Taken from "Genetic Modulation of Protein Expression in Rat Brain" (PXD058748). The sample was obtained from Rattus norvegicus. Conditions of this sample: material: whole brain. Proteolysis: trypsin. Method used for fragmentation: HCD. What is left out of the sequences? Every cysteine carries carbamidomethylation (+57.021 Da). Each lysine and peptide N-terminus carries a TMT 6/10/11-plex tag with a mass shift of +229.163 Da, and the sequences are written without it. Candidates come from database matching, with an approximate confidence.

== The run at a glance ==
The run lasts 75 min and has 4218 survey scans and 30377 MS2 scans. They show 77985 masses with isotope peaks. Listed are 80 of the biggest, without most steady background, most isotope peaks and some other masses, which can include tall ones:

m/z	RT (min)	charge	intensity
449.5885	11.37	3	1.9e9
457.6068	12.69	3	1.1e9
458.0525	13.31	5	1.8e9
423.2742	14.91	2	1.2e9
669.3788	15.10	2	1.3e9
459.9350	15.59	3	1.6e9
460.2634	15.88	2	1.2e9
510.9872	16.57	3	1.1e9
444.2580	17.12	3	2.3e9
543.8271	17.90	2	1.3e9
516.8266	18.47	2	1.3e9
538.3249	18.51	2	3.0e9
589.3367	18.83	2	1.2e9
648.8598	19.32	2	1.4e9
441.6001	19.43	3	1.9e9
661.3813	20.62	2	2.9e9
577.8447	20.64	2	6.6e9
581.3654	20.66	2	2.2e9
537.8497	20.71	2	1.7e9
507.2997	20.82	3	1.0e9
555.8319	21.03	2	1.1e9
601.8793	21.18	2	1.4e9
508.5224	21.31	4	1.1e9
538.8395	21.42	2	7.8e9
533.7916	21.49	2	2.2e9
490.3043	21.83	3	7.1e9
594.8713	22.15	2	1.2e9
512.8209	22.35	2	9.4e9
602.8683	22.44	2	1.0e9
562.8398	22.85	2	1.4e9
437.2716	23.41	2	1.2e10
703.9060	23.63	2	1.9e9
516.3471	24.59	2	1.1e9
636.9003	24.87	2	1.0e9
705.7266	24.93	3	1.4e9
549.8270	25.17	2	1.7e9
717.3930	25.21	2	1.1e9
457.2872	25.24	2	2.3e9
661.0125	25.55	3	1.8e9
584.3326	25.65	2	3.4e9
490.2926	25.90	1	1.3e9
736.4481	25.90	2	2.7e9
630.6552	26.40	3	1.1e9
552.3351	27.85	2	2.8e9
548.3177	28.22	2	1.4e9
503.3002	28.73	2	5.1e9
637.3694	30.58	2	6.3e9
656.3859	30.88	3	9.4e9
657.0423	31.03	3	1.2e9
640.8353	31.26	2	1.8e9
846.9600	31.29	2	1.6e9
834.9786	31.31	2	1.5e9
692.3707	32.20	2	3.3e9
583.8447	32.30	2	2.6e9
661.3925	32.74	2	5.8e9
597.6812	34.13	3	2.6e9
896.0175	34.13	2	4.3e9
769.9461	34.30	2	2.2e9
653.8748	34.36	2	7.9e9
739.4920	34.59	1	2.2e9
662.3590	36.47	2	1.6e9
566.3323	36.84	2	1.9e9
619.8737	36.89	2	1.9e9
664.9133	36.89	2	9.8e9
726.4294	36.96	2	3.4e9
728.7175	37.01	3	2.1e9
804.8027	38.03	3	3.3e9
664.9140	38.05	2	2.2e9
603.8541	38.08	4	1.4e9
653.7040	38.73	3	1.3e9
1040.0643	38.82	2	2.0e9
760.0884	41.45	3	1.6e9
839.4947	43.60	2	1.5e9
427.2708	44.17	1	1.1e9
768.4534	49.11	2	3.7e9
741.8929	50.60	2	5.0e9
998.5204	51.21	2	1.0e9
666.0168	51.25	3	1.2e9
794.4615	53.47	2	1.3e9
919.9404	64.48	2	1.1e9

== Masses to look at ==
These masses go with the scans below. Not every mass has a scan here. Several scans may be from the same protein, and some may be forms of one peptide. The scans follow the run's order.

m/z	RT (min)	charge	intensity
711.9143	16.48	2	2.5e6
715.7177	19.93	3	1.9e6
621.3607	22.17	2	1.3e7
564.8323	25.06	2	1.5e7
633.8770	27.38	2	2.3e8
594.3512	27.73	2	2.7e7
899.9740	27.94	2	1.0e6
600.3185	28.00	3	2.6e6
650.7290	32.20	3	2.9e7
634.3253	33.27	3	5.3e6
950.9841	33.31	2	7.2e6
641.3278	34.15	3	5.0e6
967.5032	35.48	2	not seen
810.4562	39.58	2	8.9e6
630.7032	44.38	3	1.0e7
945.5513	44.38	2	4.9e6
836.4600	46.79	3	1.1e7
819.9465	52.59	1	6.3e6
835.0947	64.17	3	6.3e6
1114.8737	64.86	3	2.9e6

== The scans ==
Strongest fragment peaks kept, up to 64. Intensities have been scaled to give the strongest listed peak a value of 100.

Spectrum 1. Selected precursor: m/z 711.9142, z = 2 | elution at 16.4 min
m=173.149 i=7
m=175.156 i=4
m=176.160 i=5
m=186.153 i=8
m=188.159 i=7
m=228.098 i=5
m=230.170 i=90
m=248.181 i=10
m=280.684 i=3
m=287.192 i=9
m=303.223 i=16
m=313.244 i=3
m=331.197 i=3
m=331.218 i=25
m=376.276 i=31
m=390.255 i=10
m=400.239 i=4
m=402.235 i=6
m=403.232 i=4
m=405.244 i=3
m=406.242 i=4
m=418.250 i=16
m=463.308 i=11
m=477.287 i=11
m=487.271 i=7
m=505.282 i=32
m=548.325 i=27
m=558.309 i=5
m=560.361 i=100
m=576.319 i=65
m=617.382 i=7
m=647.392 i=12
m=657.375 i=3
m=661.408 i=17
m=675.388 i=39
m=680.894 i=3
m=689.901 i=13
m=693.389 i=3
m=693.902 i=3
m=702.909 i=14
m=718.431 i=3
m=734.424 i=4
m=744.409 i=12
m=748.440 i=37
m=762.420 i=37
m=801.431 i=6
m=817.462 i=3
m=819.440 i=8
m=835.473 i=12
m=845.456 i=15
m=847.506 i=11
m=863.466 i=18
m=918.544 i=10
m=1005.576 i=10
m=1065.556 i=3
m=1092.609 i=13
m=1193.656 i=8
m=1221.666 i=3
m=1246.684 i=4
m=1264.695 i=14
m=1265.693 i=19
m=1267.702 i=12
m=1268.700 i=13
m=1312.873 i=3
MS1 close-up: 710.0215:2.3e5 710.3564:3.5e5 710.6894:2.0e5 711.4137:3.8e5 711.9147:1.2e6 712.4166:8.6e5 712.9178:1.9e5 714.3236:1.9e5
Sequence: TSSAVSTPSK (very high)
Assignments:
- 376.28: y1
- 463.31: y2
- 560.36: y3
- 661.41: y4
- 748.44: y5
- 847.51: y6
- 918.54: y7
- 1005.58: y8
- 1092.61: y9
- 331.22: b1
- 418.25: b2
- 505.28: b3
- 576.32: b4
- 675.39: b5
- 762.42: b6
- 863.47: b7
- 400.24: b2-H2O
- 487.27: b3-H2O
- 558.31: b4-H2O
- 657.38: b5-H2O
- 744.41: b6-H2O
- 845.46: b7-H2O
- 303.22: a1
- 390.26: a2
- 477.29: a3
- 548.33: a4
- 647.39: a5
- 734.42: a6
- 835.47: a7
- 702.91: precursor-H2O 2+
- 230.17: tag ion

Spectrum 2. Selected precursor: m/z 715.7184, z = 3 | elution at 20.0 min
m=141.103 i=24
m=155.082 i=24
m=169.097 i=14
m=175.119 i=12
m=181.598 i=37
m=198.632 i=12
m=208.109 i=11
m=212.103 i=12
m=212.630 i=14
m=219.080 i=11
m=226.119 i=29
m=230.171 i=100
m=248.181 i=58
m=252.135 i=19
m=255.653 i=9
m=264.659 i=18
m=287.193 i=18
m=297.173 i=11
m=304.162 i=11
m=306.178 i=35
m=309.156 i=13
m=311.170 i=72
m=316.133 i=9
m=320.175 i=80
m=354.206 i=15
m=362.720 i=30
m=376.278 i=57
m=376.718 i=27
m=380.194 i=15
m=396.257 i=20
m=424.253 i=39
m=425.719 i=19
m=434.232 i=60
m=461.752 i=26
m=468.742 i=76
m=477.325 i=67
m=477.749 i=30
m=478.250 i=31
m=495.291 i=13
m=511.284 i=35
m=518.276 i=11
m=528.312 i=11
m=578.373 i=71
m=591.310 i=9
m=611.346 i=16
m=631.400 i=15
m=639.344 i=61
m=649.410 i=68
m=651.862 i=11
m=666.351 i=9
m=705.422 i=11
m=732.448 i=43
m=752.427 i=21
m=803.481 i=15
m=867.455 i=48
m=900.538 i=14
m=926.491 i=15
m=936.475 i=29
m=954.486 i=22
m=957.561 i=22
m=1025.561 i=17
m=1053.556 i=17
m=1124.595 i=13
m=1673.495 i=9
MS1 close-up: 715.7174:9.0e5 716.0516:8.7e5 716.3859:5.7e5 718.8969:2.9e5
Sequence: GHSQIDSVAGPAM[Oxidation]ATTK (very high)
Assignments:
- 376.28: y1
- 477.33: y2
- 578.37: y3
- 649.41: y4
- 287.19: b1
- 424.25: b2
- 212.63: b2 2+
- 511.28: b3
- 639.34: b4
- 320.18: b4 2+
- 752.43: b5
- 376.72: b5 2+
- 867.46: b6
- 434.23: b6 2+
- 954.49: b7
- 477.75: b7 2+
- 1053.56: b8
- 1124.60: b9
- 591.31: b10 2+
- 631.40: y4-H2O
- 732.45: y5-CH4SO
- 803.48: y6-CH4SO
- 900.54: y7-CH4SO
- 957.56: y8-CH4SO
- 311.17: b4-H2O 2+
- 425.72: b6-NH3 2+
- 936.48: b7-H2O
- 468.74: b7-H2O 2+
- 518.28: b8-H2O 2+
- 666.35: b12-H2O 2+
- 396.26: a2
- 611.35: a4
- 926.49: a7
- 1025.56: a8
- 141.10: internal-PA-CO
- 155.08: internal-GP
- 169.10: internal-PA
- 219.08: internal-AM[Oxidation]
- 226.12: internal-AGP
- 316.13: internal-PAM[Oxidation]
- 230.17: tag ion
- 478.25: b7 2+ 13C

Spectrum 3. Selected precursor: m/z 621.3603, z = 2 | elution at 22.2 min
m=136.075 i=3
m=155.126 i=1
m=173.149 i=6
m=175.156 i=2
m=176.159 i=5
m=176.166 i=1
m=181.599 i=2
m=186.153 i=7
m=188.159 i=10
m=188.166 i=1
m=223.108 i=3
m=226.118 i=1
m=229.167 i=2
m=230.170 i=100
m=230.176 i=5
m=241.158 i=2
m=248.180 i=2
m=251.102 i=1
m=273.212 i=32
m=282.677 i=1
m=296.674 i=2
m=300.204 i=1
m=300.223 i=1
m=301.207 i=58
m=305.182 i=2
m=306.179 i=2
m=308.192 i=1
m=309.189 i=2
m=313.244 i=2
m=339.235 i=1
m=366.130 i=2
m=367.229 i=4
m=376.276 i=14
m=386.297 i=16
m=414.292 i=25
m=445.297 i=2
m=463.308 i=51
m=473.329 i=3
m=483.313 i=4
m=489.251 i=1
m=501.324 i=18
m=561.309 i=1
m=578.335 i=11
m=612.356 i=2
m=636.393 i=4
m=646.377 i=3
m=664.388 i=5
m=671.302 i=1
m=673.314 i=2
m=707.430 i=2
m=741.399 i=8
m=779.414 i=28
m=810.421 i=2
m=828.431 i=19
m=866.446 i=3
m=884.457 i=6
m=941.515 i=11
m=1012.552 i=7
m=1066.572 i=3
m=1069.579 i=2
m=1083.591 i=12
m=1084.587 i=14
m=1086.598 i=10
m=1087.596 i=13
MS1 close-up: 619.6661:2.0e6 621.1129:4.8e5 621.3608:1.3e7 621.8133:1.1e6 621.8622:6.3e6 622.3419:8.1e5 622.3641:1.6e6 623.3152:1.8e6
Sequence: AISYDSK (very high)
Assignments:
- 376.28: y1
- 463.31: y2
- 578.34: y3
- 741.40: y4
- 828.43: y5
- 941.52: y6
- 301.21: b1
- 414.29: b2
- 501.32: b3
- 664.39: b4
- 779.41: b5
- 866.45: b6
- 445.30: y2-H2O
- 561.31: y3-NH3
- 810.42: y5-H2O
- 483.31: b3-H2O
- 646.38: b4-H2O
- 273.21: a1
- 386.30: a2
- 473.33: a3
- 636.39: a4
- 612.36: precursor-H2O 2+
- 223.11: internal-SY-CO
- 251.10: internal-SY
- 366.13: internal-SYD
- 136.08: Imm-Y
- 230.17: tag ion

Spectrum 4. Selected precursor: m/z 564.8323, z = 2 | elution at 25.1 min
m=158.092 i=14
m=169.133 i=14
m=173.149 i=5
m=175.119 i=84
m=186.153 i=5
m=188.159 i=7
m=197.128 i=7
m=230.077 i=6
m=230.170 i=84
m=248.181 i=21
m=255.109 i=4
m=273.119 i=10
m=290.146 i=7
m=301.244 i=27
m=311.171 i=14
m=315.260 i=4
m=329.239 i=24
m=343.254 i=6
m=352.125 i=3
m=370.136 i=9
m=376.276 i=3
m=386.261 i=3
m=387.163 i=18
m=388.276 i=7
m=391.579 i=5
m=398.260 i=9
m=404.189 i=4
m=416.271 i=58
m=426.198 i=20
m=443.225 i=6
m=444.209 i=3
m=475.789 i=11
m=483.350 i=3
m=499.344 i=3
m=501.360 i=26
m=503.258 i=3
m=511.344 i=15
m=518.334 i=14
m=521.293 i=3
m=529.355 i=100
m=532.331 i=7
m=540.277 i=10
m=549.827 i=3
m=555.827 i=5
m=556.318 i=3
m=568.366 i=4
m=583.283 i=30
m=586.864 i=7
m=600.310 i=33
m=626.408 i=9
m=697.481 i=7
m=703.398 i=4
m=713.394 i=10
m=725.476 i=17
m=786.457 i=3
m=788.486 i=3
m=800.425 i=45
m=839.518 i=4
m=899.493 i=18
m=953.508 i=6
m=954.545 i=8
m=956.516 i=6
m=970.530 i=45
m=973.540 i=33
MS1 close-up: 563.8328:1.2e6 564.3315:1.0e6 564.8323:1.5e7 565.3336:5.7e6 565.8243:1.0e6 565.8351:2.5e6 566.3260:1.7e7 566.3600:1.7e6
Sequence: VSLPVNDR (very high)
Assignments:
- 175.12: y1
- 290.15: y2
- 404.19: y3
- 503.26: y4
- 600.31: y5
- 713.39: y6
- 800.43: y7
- 329.24: b1
- 416.27: b2
- 529.36: b3
- 626.41: b4
- 725.48: b5
- 839.52: b6
- 954.55: b7
- 158.09: y1-NH3
- 273.12: y2-NH3
- 387.16: y3-NH3
- 583.28: y5-NH3
- 398.26: b2-H2O
- 511.34: b3-H2O
- 301.24: a1
- 388.28: a2
- 501.36: a3
- 697.48: a5
- 555.83: precursor-H2O 2+
- 556.32: precursor-NH3 2+
- 169.13: internal-PV-CO
- 197.13: internal-PV
- 230.08: internal-ND
- 311.17: internal-PVN
- 426.20: internal-PVND
- 230.17: tag ion

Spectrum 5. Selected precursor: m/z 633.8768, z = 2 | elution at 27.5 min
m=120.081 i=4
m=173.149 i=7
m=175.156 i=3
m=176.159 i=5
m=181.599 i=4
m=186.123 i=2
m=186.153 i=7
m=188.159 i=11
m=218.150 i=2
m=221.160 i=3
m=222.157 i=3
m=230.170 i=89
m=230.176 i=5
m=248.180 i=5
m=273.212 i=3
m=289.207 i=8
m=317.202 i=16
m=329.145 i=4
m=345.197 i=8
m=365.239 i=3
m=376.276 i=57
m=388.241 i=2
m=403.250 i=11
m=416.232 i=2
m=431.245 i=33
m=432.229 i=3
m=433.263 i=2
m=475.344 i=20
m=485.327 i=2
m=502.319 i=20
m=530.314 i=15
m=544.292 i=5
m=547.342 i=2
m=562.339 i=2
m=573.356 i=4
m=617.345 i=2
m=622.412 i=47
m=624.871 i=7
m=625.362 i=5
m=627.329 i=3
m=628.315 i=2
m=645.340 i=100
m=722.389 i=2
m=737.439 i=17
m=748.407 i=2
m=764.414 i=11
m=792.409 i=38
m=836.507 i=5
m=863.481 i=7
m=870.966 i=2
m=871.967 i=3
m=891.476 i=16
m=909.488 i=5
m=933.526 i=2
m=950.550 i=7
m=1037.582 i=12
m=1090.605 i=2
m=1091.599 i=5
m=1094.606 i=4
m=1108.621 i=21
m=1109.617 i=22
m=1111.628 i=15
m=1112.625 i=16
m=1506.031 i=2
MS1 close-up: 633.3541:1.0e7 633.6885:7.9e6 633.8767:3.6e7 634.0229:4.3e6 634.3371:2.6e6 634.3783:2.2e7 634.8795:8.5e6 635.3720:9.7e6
Sequence: SNVDFVK (very high)
Assignments:
- 376.28: y1
- 475.34: y2
- 622.41: y3
- 737.44: y4
- 836.51: y5
- 950.55: y6
- 317.20: b1
- 431.25: b2
- 530.31: b3
- 645.34: b4
- 792.41: b5
- 891.48: b6
- 933.53: y6-NH3
- 627.33: b4-H2O
- 628.32: b4-NH3
- 289.21: a1
- 403.25: a2
- 502.32: a3
- 617.35: a4
- 764.41: a5
- 863.48: a6
- 624.87: precursor-H2O 2+
- 625.36: precursor-NH3 2+
- 329.15: internal-NVD
- 120.08: Imm-F
- 230.17: tag ion

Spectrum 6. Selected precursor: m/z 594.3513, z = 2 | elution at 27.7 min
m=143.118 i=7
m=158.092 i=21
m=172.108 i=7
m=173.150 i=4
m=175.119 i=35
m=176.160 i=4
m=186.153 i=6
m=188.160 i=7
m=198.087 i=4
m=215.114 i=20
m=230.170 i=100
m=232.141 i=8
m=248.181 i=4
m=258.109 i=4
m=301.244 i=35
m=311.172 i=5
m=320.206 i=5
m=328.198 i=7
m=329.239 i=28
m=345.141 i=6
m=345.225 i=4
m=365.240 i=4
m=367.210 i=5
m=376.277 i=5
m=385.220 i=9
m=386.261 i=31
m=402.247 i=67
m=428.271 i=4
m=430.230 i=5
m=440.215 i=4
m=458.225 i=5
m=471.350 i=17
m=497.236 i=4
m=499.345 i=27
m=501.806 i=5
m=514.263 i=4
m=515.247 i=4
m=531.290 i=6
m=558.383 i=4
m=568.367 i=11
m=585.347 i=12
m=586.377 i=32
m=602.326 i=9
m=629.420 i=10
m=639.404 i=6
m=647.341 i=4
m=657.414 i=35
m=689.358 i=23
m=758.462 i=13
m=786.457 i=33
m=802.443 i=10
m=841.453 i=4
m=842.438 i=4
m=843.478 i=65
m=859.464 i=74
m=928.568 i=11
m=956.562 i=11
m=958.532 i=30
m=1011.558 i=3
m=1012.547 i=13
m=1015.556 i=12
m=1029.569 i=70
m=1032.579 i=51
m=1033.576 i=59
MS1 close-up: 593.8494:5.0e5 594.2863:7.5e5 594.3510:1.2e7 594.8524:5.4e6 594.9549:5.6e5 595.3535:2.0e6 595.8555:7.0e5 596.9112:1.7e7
Sequence: VGISAEGLGR (very high)
Assignments:
- 175.12: y1
- 232.14: y2
- 345.23: y3
- 402.25: y4
- 531.29: y5
- 602.33: y6
- 689.36: y7
- 802.44: y8
- 859.46: y9
- 329.24: b1
- 386.26: b2
- 499.35: b3
- 586.38: b4
- 657.41: b5
- 786.46: b6
- 843.48: b7
- 956.56: b8
- 158.09: y1-NH3
- 215.11: y2-NH3
- 328.20: y3-NH3
- 385.22: y4-NH3
- 514.26: y5-NH3
- 841.45: y9-H2O
- 842.44: y9-NH3
- 568.37: b4-H2O
- 639.40: b5-H2O
- 301.24: a1
- 471.35: a3
- 558.38: a4
- 629.42: a5
- 758.46: a6
- 928.57: a8
- 585.35: precursor-H2O 2+
- 258.11: internal-AEG
- 345.14: internal-SAEG
- 230.17: tag ion

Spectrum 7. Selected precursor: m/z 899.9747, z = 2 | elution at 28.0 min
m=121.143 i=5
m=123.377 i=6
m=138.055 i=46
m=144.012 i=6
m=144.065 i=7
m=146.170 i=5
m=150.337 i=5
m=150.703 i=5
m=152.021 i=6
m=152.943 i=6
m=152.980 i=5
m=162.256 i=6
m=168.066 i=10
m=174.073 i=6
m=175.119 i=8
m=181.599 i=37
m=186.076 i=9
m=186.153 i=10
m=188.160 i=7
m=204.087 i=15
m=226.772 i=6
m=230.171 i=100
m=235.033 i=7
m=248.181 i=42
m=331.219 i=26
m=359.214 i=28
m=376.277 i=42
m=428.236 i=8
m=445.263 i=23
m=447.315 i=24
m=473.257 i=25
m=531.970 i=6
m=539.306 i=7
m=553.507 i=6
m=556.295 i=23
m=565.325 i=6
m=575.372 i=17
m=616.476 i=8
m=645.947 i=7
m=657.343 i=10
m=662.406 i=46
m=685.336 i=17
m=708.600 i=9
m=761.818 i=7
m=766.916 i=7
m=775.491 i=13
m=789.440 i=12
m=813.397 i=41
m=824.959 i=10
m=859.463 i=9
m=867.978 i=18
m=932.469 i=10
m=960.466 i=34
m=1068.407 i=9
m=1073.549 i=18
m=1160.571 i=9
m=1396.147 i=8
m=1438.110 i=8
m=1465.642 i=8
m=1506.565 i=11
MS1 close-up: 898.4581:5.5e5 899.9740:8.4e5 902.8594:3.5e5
Sequence: ENM[Oxidation]EQFISQAK (very high)
Assignments:
- 376.28: y1
- 447.32: y2
- 575.37: y3
- 662.41: y4
- 775.49: y5
- 359.21: b1
- 473.26: b2
- 556.30: b3-CH4SO
- 685.34: b4-CH4SO
- 813.40: b5-CH4SO
- 960.47: b6-CH4SO
- 1073.55: b7-CH4SO
- 331.22: a1
- 445.26: a2
- 867.98: precursor-CH4SO 2+
- 230.17: tag ion

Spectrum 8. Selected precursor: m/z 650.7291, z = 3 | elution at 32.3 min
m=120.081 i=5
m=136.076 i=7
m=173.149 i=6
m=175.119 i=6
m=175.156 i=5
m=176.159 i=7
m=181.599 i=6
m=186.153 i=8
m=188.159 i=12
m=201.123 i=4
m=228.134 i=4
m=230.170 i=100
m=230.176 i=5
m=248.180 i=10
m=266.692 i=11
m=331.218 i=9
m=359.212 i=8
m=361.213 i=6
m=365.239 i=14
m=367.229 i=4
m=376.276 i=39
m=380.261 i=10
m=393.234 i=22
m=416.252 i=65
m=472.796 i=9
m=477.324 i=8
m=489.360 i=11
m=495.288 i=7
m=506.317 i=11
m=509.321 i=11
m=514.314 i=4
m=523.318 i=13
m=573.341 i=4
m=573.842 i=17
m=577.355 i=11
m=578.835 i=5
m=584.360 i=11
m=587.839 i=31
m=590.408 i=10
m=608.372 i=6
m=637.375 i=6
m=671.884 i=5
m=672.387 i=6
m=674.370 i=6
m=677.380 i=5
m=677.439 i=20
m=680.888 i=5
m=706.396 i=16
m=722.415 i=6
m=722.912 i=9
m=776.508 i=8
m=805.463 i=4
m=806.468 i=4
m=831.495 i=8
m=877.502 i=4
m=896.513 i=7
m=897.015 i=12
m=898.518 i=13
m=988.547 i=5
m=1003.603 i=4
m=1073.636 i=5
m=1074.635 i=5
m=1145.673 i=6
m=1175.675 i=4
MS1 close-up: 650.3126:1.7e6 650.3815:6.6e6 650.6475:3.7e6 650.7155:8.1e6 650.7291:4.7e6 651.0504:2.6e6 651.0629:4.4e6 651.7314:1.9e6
Sequence: EKDLTEVSTLK (very high)
Assignments:
- 376.28: y1
- 489.36: y2
- 590.41: y3
- 677.44: y4
- 776.51: y5
- 359.21: b1
- 831.50: b3
- 416.25: b3 2+
- 472.80: b4 2+
- 523.32: b5 2+
- 587.84: b6 2+
- 637.38: b7 2+
- 680.89: b8 2+
- 495.29: y7-NH3 2+
- 514.31: b5-H2O 2+
- 578.84: b6-H2O 2+
- 671.88: b8-H2O 2+
- 722.42: b9-H2O 2+
- 331.22: a1
- 230.17: tag ion
- 672.39: b8-H2O 2+ 13C
- 722.91: b9-H2O 2+ 13C

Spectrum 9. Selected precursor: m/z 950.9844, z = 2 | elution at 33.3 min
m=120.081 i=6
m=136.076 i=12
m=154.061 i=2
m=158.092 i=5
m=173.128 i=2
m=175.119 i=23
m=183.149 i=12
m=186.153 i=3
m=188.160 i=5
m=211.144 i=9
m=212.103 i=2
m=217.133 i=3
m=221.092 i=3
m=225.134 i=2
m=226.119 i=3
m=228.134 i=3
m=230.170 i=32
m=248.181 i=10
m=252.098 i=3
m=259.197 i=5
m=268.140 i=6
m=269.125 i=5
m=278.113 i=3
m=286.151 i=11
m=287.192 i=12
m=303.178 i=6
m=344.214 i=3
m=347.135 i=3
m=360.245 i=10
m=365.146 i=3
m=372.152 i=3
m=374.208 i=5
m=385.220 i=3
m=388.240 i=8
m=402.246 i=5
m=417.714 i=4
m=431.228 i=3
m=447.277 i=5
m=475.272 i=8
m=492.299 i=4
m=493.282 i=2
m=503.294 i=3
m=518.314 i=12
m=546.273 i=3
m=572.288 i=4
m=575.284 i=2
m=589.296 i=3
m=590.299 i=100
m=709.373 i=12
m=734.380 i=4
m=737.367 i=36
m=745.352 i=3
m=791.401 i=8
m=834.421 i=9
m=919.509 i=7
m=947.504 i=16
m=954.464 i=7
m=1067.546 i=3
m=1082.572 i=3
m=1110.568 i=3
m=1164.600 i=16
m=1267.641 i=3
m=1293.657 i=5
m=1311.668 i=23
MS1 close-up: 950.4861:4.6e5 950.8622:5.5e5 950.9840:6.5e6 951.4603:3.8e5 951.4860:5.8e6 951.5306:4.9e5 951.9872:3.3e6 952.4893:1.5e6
Sequence: GTSDFPLYGGSSTVQR (very high)
Assignments:
- 175.12: y1
- 303.18: y2
- 402.25: y3
- 503.29: y4
- 734.38: y7
- 791.40: y8
- 954.46: y9
- 1067.55: y10
- 1164.60: y11
- 1311.67: y12
- 287.19: b1
- 388.24: b2
- 475.27: b3
- 590.30: b4
- 737.37: b5
- 834.42: b6
- 947.50: b7
- 1110.57: b8
- 158.09: y1-NH3
- 286.15: y2-NH3
- 385.22: y3-NH3
- 572.29: b4-H2O
- 259.20: a1
- 360.25: a2
- 447.28: a3
- 709.37: a5
- 919.51: a7
- 1082.57: a8
- 183.15: internal-PL-CO
- 211.14: internal-PL
- 221.09: internal-YG
- 228.13: internal-VQ
- 278.11: internal-YGG
- 365.15: internal-YGGS
- 374.21: internal-PLY
- 431.23: internal-PLYG
- 575.28: internal-PLYGGS
- 120.08: Imm-F
- 136.08: Imm-Y
- 230.17: tag ion

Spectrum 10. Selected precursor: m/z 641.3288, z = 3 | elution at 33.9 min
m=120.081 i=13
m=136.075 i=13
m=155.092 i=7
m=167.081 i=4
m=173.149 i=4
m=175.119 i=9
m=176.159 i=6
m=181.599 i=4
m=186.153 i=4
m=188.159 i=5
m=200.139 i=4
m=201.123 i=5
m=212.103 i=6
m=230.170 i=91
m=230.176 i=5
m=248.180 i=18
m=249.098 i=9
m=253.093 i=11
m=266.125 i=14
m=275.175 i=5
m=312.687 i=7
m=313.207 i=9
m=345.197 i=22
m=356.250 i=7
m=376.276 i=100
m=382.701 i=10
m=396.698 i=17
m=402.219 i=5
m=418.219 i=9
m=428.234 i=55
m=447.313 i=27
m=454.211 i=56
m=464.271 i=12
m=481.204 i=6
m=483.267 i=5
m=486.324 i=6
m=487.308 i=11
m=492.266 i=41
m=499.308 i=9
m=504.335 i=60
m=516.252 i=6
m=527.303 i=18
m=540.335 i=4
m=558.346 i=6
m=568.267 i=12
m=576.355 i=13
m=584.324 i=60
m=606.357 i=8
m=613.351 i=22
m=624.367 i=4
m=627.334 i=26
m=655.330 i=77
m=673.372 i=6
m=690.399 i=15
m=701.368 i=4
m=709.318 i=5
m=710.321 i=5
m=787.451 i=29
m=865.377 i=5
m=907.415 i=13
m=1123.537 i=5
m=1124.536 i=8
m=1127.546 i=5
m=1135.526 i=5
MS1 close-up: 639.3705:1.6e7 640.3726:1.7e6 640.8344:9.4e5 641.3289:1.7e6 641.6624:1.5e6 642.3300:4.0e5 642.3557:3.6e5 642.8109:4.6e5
Sequence: DFYHDLDPNEAK (very high)
Assignments:
- 376.28: y1
- 447.31: y2
- 576.36: y3
- 690.40: y4
- 787.45: y5
- 345.20: b1
- 492.27: b2
- 655.33: b3
- 396.70: b4 2+
- 907.42: b5
- 454.21: b5 2+
- 1135.53: b7
- 568.27: b7 2+
- 558.35: y3-H2O
- 673.37: y4-NH3
- 464.27: a2
- 627.33: a3
- 212.10: internal-PN
- 253.09: internal-HD
- 481.20: internal-HDLD
- 120.08: Imm-F
- 136.08: Imm-Y
- 230.17: tag ion

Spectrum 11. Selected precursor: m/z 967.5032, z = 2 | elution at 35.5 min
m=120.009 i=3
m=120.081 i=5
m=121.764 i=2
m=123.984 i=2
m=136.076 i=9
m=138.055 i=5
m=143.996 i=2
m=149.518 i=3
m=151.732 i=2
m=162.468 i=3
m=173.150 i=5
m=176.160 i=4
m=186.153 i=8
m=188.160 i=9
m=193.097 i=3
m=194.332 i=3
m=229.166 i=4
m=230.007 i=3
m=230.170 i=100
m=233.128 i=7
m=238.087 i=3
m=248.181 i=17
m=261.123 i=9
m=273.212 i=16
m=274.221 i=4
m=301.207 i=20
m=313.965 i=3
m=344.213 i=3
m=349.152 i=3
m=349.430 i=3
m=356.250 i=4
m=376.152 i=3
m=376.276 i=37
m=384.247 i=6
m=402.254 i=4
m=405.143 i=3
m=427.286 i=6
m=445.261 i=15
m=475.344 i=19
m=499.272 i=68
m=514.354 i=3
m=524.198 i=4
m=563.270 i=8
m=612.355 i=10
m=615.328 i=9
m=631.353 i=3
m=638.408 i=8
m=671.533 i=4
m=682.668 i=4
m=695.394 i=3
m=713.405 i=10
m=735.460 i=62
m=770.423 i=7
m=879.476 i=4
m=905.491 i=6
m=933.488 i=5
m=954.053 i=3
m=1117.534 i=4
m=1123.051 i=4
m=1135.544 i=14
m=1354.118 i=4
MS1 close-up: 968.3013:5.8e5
Sequence: AM[Oxidation]DITGYSDPYVK (moderate)
Assignments:
- 376.28: y1
- 475.34: y2
- 638.41: y3
- 735.46: y4
- 301.21: b1
- 563.27: b3
- 384.25: b2-CH4SO
- 499.27: b3-CH4SO
- 612.36: b4-CH4SO
- 713.41: b5-CH4SO
- 770.42: b6-CH4SO
- 933.49: b7-CH4SO
- 1135.54: b9-CH4SO
- 273.21: a1
- 376.15: internal-M[Oxidation]DI
- 136.08: Imm-Y
- 230.17: tag ion

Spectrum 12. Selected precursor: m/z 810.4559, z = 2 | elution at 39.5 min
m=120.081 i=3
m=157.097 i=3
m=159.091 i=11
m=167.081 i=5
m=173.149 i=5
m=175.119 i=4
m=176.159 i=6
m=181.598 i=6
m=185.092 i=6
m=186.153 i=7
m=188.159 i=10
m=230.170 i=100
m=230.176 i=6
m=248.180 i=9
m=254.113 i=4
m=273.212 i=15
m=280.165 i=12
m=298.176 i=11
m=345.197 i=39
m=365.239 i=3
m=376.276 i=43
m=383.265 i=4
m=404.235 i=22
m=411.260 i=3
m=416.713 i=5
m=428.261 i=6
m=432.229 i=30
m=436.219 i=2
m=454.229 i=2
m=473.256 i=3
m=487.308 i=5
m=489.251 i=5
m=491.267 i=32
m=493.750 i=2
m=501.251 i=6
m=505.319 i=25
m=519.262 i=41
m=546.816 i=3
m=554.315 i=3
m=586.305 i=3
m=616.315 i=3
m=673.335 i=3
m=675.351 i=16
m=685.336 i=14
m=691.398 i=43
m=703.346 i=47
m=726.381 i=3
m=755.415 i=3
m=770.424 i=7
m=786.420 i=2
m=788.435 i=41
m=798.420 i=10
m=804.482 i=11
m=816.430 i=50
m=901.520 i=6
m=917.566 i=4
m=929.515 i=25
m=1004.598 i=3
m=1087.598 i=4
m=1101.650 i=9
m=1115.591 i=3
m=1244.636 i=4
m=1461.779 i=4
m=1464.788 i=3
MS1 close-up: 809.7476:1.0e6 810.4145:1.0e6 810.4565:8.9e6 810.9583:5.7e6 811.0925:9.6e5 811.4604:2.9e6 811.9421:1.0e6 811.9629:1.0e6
Sequence: DSSPSLIWEK (very high)
Assignments:
- 376.28: y1
- 505.32: y2
- 691.40: y3
- 804.48: y4
- 917.57: y5
- 1004.60: y6
- 1101.65: y7
- 345.20: b1
- 432.23: b2
- 519.26: b3
- 616.32: b4
- 703.35: b5
- 816.43: b6
- 929.52: b7
- 1115.59: b8
- 1244.64: b9
- 487.31: y2-H2O
- 501.25: b3-H2O
- 685.34: b5-H2O
- 798.42: b6-H2O
- 404.24: a2
- 491.27: a3
- 675.35: a5
- 788.44: a6
- 901.52: a7
- 1087.60: a8
- 157.10: internal-SP-CO
- 167.08: internal-SP-H2O
- 185.09: internal-SP
- 280.17: internal-PSL-H2O
- 298.18: internal-PSL
- 411.26: internal-PSLI
- 726.38: internal-PSLIWE
- 159.09: Imm-W
- 230.17: tag ion

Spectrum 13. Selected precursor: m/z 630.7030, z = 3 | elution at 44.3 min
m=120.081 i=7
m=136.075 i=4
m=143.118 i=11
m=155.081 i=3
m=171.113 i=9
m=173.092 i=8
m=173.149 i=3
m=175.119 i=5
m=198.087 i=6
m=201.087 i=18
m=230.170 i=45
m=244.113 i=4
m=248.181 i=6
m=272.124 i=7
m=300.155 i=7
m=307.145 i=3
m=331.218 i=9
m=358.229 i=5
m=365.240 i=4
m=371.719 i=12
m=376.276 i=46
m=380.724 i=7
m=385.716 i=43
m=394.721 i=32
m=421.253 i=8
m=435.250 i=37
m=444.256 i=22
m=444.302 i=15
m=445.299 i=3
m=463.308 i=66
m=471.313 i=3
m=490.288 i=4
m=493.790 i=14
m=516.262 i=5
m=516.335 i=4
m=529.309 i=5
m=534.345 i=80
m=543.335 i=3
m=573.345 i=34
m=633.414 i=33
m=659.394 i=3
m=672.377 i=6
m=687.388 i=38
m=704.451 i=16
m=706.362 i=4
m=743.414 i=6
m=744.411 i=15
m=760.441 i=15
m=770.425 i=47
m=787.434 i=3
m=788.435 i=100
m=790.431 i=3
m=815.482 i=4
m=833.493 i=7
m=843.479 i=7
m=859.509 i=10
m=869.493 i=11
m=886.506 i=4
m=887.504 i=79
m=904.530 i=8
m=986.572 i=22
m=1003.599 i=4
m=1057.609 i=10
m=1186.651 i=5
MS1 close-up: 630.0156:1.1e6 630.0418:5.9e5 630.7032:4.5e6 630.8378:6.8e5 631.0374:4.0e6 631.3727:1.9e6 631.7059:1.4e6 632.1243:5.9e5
Sequence: TLENTVVAEAVASK (very high)
Assignments:
- 376.28: y1
- 463.31: y2
- 534.35: y3
- 633.41: y4
- 704.45: y5
- 833.49: y6
- 904.53: y7
- 1003.60: y8
- 331.22: b1
- 444.30: b2
- 573.35: b3
- 687.39: b4
- 788.44: b5
- 887.50: b6
- 986.57: b7
- 1057.61: b8
- 1186.65: b9
- 445.30: y2-H2O
- 516.34: y3-H2O
- 815.48: y6-H2O
- 444.26: y7-NH3 2+
- 493.79: y8-NH3 2+
- 770.43: b5-H2O
- 869.49: b6-H2O
- 659.39: a4
- 760.44: a5
- 859.51: a6
- 143.12: internal-VA-CO
- 171.11: internal-VA
- 173.09: internal-AE-CO
- 201.09: internal-AE
- 272.12: internal-AEA
- 300.16: internal-VAE
- 230.17: tag ion

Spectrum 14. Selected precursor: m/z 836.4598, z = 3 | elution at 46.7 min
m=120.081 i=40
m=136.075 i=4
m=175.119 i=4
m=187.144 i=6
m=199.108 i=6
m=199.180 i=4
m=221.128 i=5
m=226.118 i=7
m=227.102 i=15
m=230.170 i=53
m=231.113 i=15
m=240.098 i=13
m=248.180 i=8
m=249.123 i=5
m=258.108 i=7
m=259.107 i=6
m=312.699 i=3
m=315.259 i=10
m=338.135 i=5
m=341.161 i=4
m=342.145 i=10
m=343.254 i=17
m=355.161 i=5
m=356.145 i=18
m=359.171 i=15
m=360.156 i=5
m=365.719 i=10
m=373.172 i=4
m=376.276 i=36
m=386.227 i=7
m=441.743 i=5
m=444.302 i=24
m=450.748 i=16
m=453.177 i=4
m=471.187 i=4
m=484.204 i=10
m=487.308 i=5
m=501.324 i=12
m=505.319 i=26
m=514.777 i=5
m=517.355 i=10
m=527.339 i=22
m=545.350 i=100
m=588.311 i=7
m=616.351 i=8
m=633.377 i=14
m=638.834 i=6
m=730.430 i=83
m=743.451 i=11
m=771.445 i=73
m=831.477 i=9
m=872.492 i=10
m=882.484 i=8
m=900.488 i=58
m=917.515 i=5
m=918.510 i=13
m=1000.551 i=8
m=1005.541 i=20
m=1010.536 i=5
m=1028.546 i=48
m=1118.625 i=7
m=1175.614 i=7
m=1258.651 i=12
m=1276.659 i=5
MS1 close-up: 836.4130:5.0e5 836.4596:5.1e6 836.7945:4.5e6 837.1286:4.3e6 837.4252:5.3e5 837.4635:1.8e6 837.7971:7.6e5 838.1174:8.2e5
Sequence: ITTPEEQFTLISSTPQEK (very high)
Assignments:
- 376.28: y1
- 505.32: y2
- 633.38: y3
- 730.43: y4
- 365.72: y4 2+
- 831.48: y5
- 918.51: y6
- 1005.54: y7
- 1118.63: y8
- 343.25: b1
- 444.30: b2
- 545.35: b3
- 771.45: b5
- 900.49: b6
- 1028.55: b7
- 1175.61: b8
- 1276.66: b9
- 487.31: y2-H2O
- 527.34: b3-H2O
- 882.48: b6-H2O
- 1010.54: b7-H2O
- 1258.65: b9-H2O
- 315.26: a1
- 517.36: a3
- 743.45: a5
- 872.49: a6
- 1000.55: a7
- 199.11: internal-TP
- 221.13: internal-FT-CO
- 226.12: internal-PQ
- 227.10: internal-PE
- 231.11: internal-FT-H2O
- 240.10: internal-EQ-H2O
- 249.12: internal-FT
- 258.11: internal-EQ
- 338.14: internal-PEE-H2O
- 355.16: internal-PQE
- 356.15: internal-PEE
- 373.17: internal-SSTP
- 484.20: internal-PEEQ
- 120.08: Imm-F
- 230.17: tag ion

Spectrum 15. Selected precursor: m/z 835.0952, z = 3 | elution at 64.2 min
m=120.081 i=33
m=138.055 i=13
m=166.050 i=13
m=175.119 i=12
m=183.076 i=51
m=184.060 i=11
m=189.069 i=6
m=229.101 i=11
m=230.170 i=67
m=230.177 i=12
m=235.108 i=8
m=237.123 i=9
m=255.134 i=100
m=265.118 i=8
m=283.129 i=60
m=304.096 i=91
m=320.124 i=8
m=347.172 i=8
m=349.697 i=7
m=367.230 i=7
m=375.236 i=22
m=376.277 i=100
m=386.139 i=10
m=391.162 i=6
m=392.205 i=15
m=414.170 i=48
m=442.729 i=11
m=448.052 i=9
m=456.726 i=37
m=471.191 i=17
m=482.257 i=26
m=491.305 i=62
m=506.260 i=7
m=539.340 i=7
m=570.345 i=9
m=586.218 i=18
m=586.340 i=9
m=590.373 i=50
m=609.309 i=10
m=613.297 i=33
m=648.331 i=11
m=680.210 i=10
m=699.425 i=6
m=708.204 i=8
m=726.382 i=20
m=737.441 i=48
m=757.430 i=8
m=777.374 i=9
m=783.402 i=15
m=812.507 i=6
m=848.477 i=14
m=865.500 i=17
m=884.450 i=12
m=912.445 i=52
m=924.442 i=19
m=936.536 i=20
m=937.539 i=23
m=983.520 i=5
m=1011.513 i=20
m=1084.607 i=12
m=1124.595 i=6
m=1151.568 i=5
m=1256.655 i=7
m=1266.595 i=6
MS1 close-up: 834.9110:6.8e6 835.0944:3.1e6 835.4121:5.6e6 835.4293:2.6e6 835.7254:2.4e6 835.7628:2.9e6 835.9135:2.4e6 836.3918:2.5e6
Sequence: HDMIGEVILDNLFEASDLSR (very high)
Assignments:
- 175.12: y1
- 375.24: y3
- 648.33: y6
- 777.37: y7
- 924.44: y8
- 1151.57: y10
- 1266.60: y11
- 367.23: b1
- 482.26: b2
- 613.30: b3
- 726.38: b4
- 783.40: b5
- 392.21: b5 2+
- 912.45: b6
- 456.73: b6 2+
- 1011.51: b7
- 506.26: b7 2+
- 1124.60: b8
- 237.12: y4-NH3 2+
- 884.45: a6
- 983.52: a7
- 120.08: Imm-F
- 230.17: tag ion

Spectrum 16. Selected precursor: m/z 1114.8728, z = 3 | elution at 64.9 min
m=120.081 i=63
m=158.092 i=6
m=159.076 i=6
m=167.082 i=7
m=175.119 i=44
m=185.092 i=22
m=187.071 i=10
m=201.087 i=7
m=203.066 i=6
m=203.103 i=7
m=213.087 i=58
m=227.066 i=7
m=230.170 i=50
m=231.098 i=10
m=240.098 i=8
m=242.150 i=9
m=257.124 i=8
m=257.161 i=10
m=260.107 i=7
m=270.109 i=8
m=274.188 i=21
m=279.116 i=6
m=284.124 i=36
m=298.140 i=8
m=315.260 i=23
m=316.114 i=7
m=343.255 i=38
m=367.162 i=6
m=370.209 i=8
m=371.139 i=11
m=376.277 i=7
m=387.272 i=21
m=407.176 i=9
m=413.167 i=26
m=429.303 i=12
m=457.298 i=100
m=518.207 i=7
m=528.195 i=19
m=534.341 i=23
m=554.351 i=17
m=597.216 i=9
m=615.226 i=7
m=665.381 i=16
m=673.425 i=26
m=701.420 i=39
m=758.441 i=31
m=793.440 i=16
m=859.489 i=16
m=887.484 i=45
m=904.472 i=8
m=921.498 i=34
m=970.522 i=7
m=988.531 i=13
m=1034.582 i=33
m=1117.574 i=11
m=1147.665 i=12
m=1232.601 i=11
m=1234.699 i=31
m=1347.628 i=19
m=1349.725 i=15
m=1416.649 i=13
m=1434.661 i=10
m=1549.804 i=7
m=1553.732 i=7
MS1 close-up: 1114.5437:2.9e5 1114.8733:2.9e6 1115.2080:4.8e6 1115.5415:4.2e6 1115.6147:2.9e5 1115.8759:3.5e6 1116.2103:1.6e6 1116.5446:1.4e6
Sequence: INPFGETEDDSFPDAEDSLLQQMFIVR (very high)
Assignments:
- 175.12: y1
- 274.19: y2
- 387.27: y3
- 534.34: y4
- 665.38: y5
- 793.44: y6
- 921.50: y7
- 1034.58: y8
- 1147.67: y9
- 1234.70: y10
- 1349.73: y11
- 1549.80: y13
- 343.26: b1
- 457.30: b2
- 554.35: b3
- 701.42: b4
- 758.44: b5
- 887.48: b6
- 988.53: b7
- 1117.57: b8
- 1232.60: b9
- 1347.63: b10
- 1434.66: b11
- 158.09: y1-NH3
- 257.16: y2-NH3
- 904.47: y7-NH3
- 970.52: b7-H2O
- 1416.65: b11-H2O
- 315.26: a1
- 429.30: a2
- 673.43: a4
- 859.49: a6
- 159.08: internal-GE-CO
- 185.09: internal-PD-CO
- 187.07: internal-GE
- 201.09: internal-AE
- 203.07: internal-DS
- 203.10: internal-ET-CO
- 213.09: internal-PD
- 231.10: internal-ET
- 242.15: internal-LQ
- 257.12: internal-QQ
- 260.11: internal-QM
- 279.12: internal-MF
- 284.12: internal-PDA
- 316.11: internal-DAE
- 370.21: internal-LQQ
- 407.18: internal-QMF
- 413.17: internal-PDAE
- 528.20: internal-PDAED
- 615.23: internal-PDAEDS
- 120.08: Imm-F
- 230.17: tag ion

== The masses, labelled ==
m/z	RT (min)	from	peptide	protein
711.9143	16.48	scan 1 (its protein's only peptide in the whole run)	TSSAVSTPSK	Rbm27 (rests on one peptide)
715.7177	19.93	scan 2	GHSQIDSVAGPAM[Oxidation]ATTK	Dgkh
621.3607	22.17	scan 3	AISYDSK	Wdfy3
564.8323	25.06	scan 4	VSLPVNDR	Wdfy3
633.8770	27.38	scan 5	SNVDFVK	Hspa12a
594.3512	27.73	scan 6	VGISAEGLGR	Syt6
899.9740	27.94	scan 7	ENM[Oxidation]EQFISQAK	Fmn2
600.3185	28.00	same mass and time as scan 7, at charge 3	ENM[Oxidation]EQFISQAK	Fmn2
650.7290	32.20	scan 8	EKDLTEVSTLK	Appl2
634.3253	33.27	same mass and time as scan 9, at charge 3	GTSDFPLYGGSSTVQR	Als2
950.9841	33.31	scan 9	GTSDFPLYGGSSTVQR	Als2
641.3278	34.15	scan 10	DFYHDLDPNEAK	Hspa12a
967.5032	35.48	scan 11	AM[Oxidation]DITGYSDPYVK (uncertain)	Syt6, if the peptide is right
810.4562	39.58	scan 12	DSSPSLIWEK	Fmn2
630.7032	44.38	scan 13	TLENTVVAEAVASK	Dgkh
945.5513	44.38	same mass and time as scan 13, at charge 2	TLENTVVAEAVASK	Dgkh
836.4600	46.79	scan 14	ITTPEEQFTLISSTPQEK	Als2
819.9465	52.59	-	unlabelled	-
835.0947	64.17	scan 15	HDMIGEVILDNLFEASDLSR	Syt6
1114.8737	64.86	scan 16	INPFGETEDDSFPDAEDSLLQQMFIVR	Appl2

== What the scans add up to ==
- Scans 2 and 13: 2 peptides of Diacylglycerol kinase (Dgkh, D3ZSZ6). These scans cover residues 724-737 and 878-894 of its 1404 residues.
- Scans 3 and 4: 2 peptides of WD repeat and FYVE domain-containing protein 3 (Wdfy3, A0A8I6A7K7). These scans cover residues 2221-2228 and 2433-2439 of its 3525 residues.
- Scans 5 and 10: 2 peptides of Heat shock 70 kDa protein 12A (Hspa12a, A0A8I6A691). These scans cover residues 136-147 and 444-450 of its 691 residues.
- Scans 6 and 15: 2 peptides of Synaptotagmin-6 (Syt6, Q62746). These scans cover residues 326-345 and 468-477 of its 511 residues. Scan 11 may belong here too.
- Scans 7 and 12: 2 peptides of Formin 2 (Fmn2, A0A8I6AUE2). These scans cover residues 1178-1187 and 1481-1491 of its 1592 residues.
- Scans 8 and 16: 2 peptides of DCC-interacting protein 13-beta (Appl2, B4F779). These scans cover residues 120-130 and 469-495 of its 662 residues.
- Scans 9 and 14: 2 peptides of Alsin (Als2, P0C5Y8). These scans cover residues 970-987 and 1004-1019 of its 1651 residues.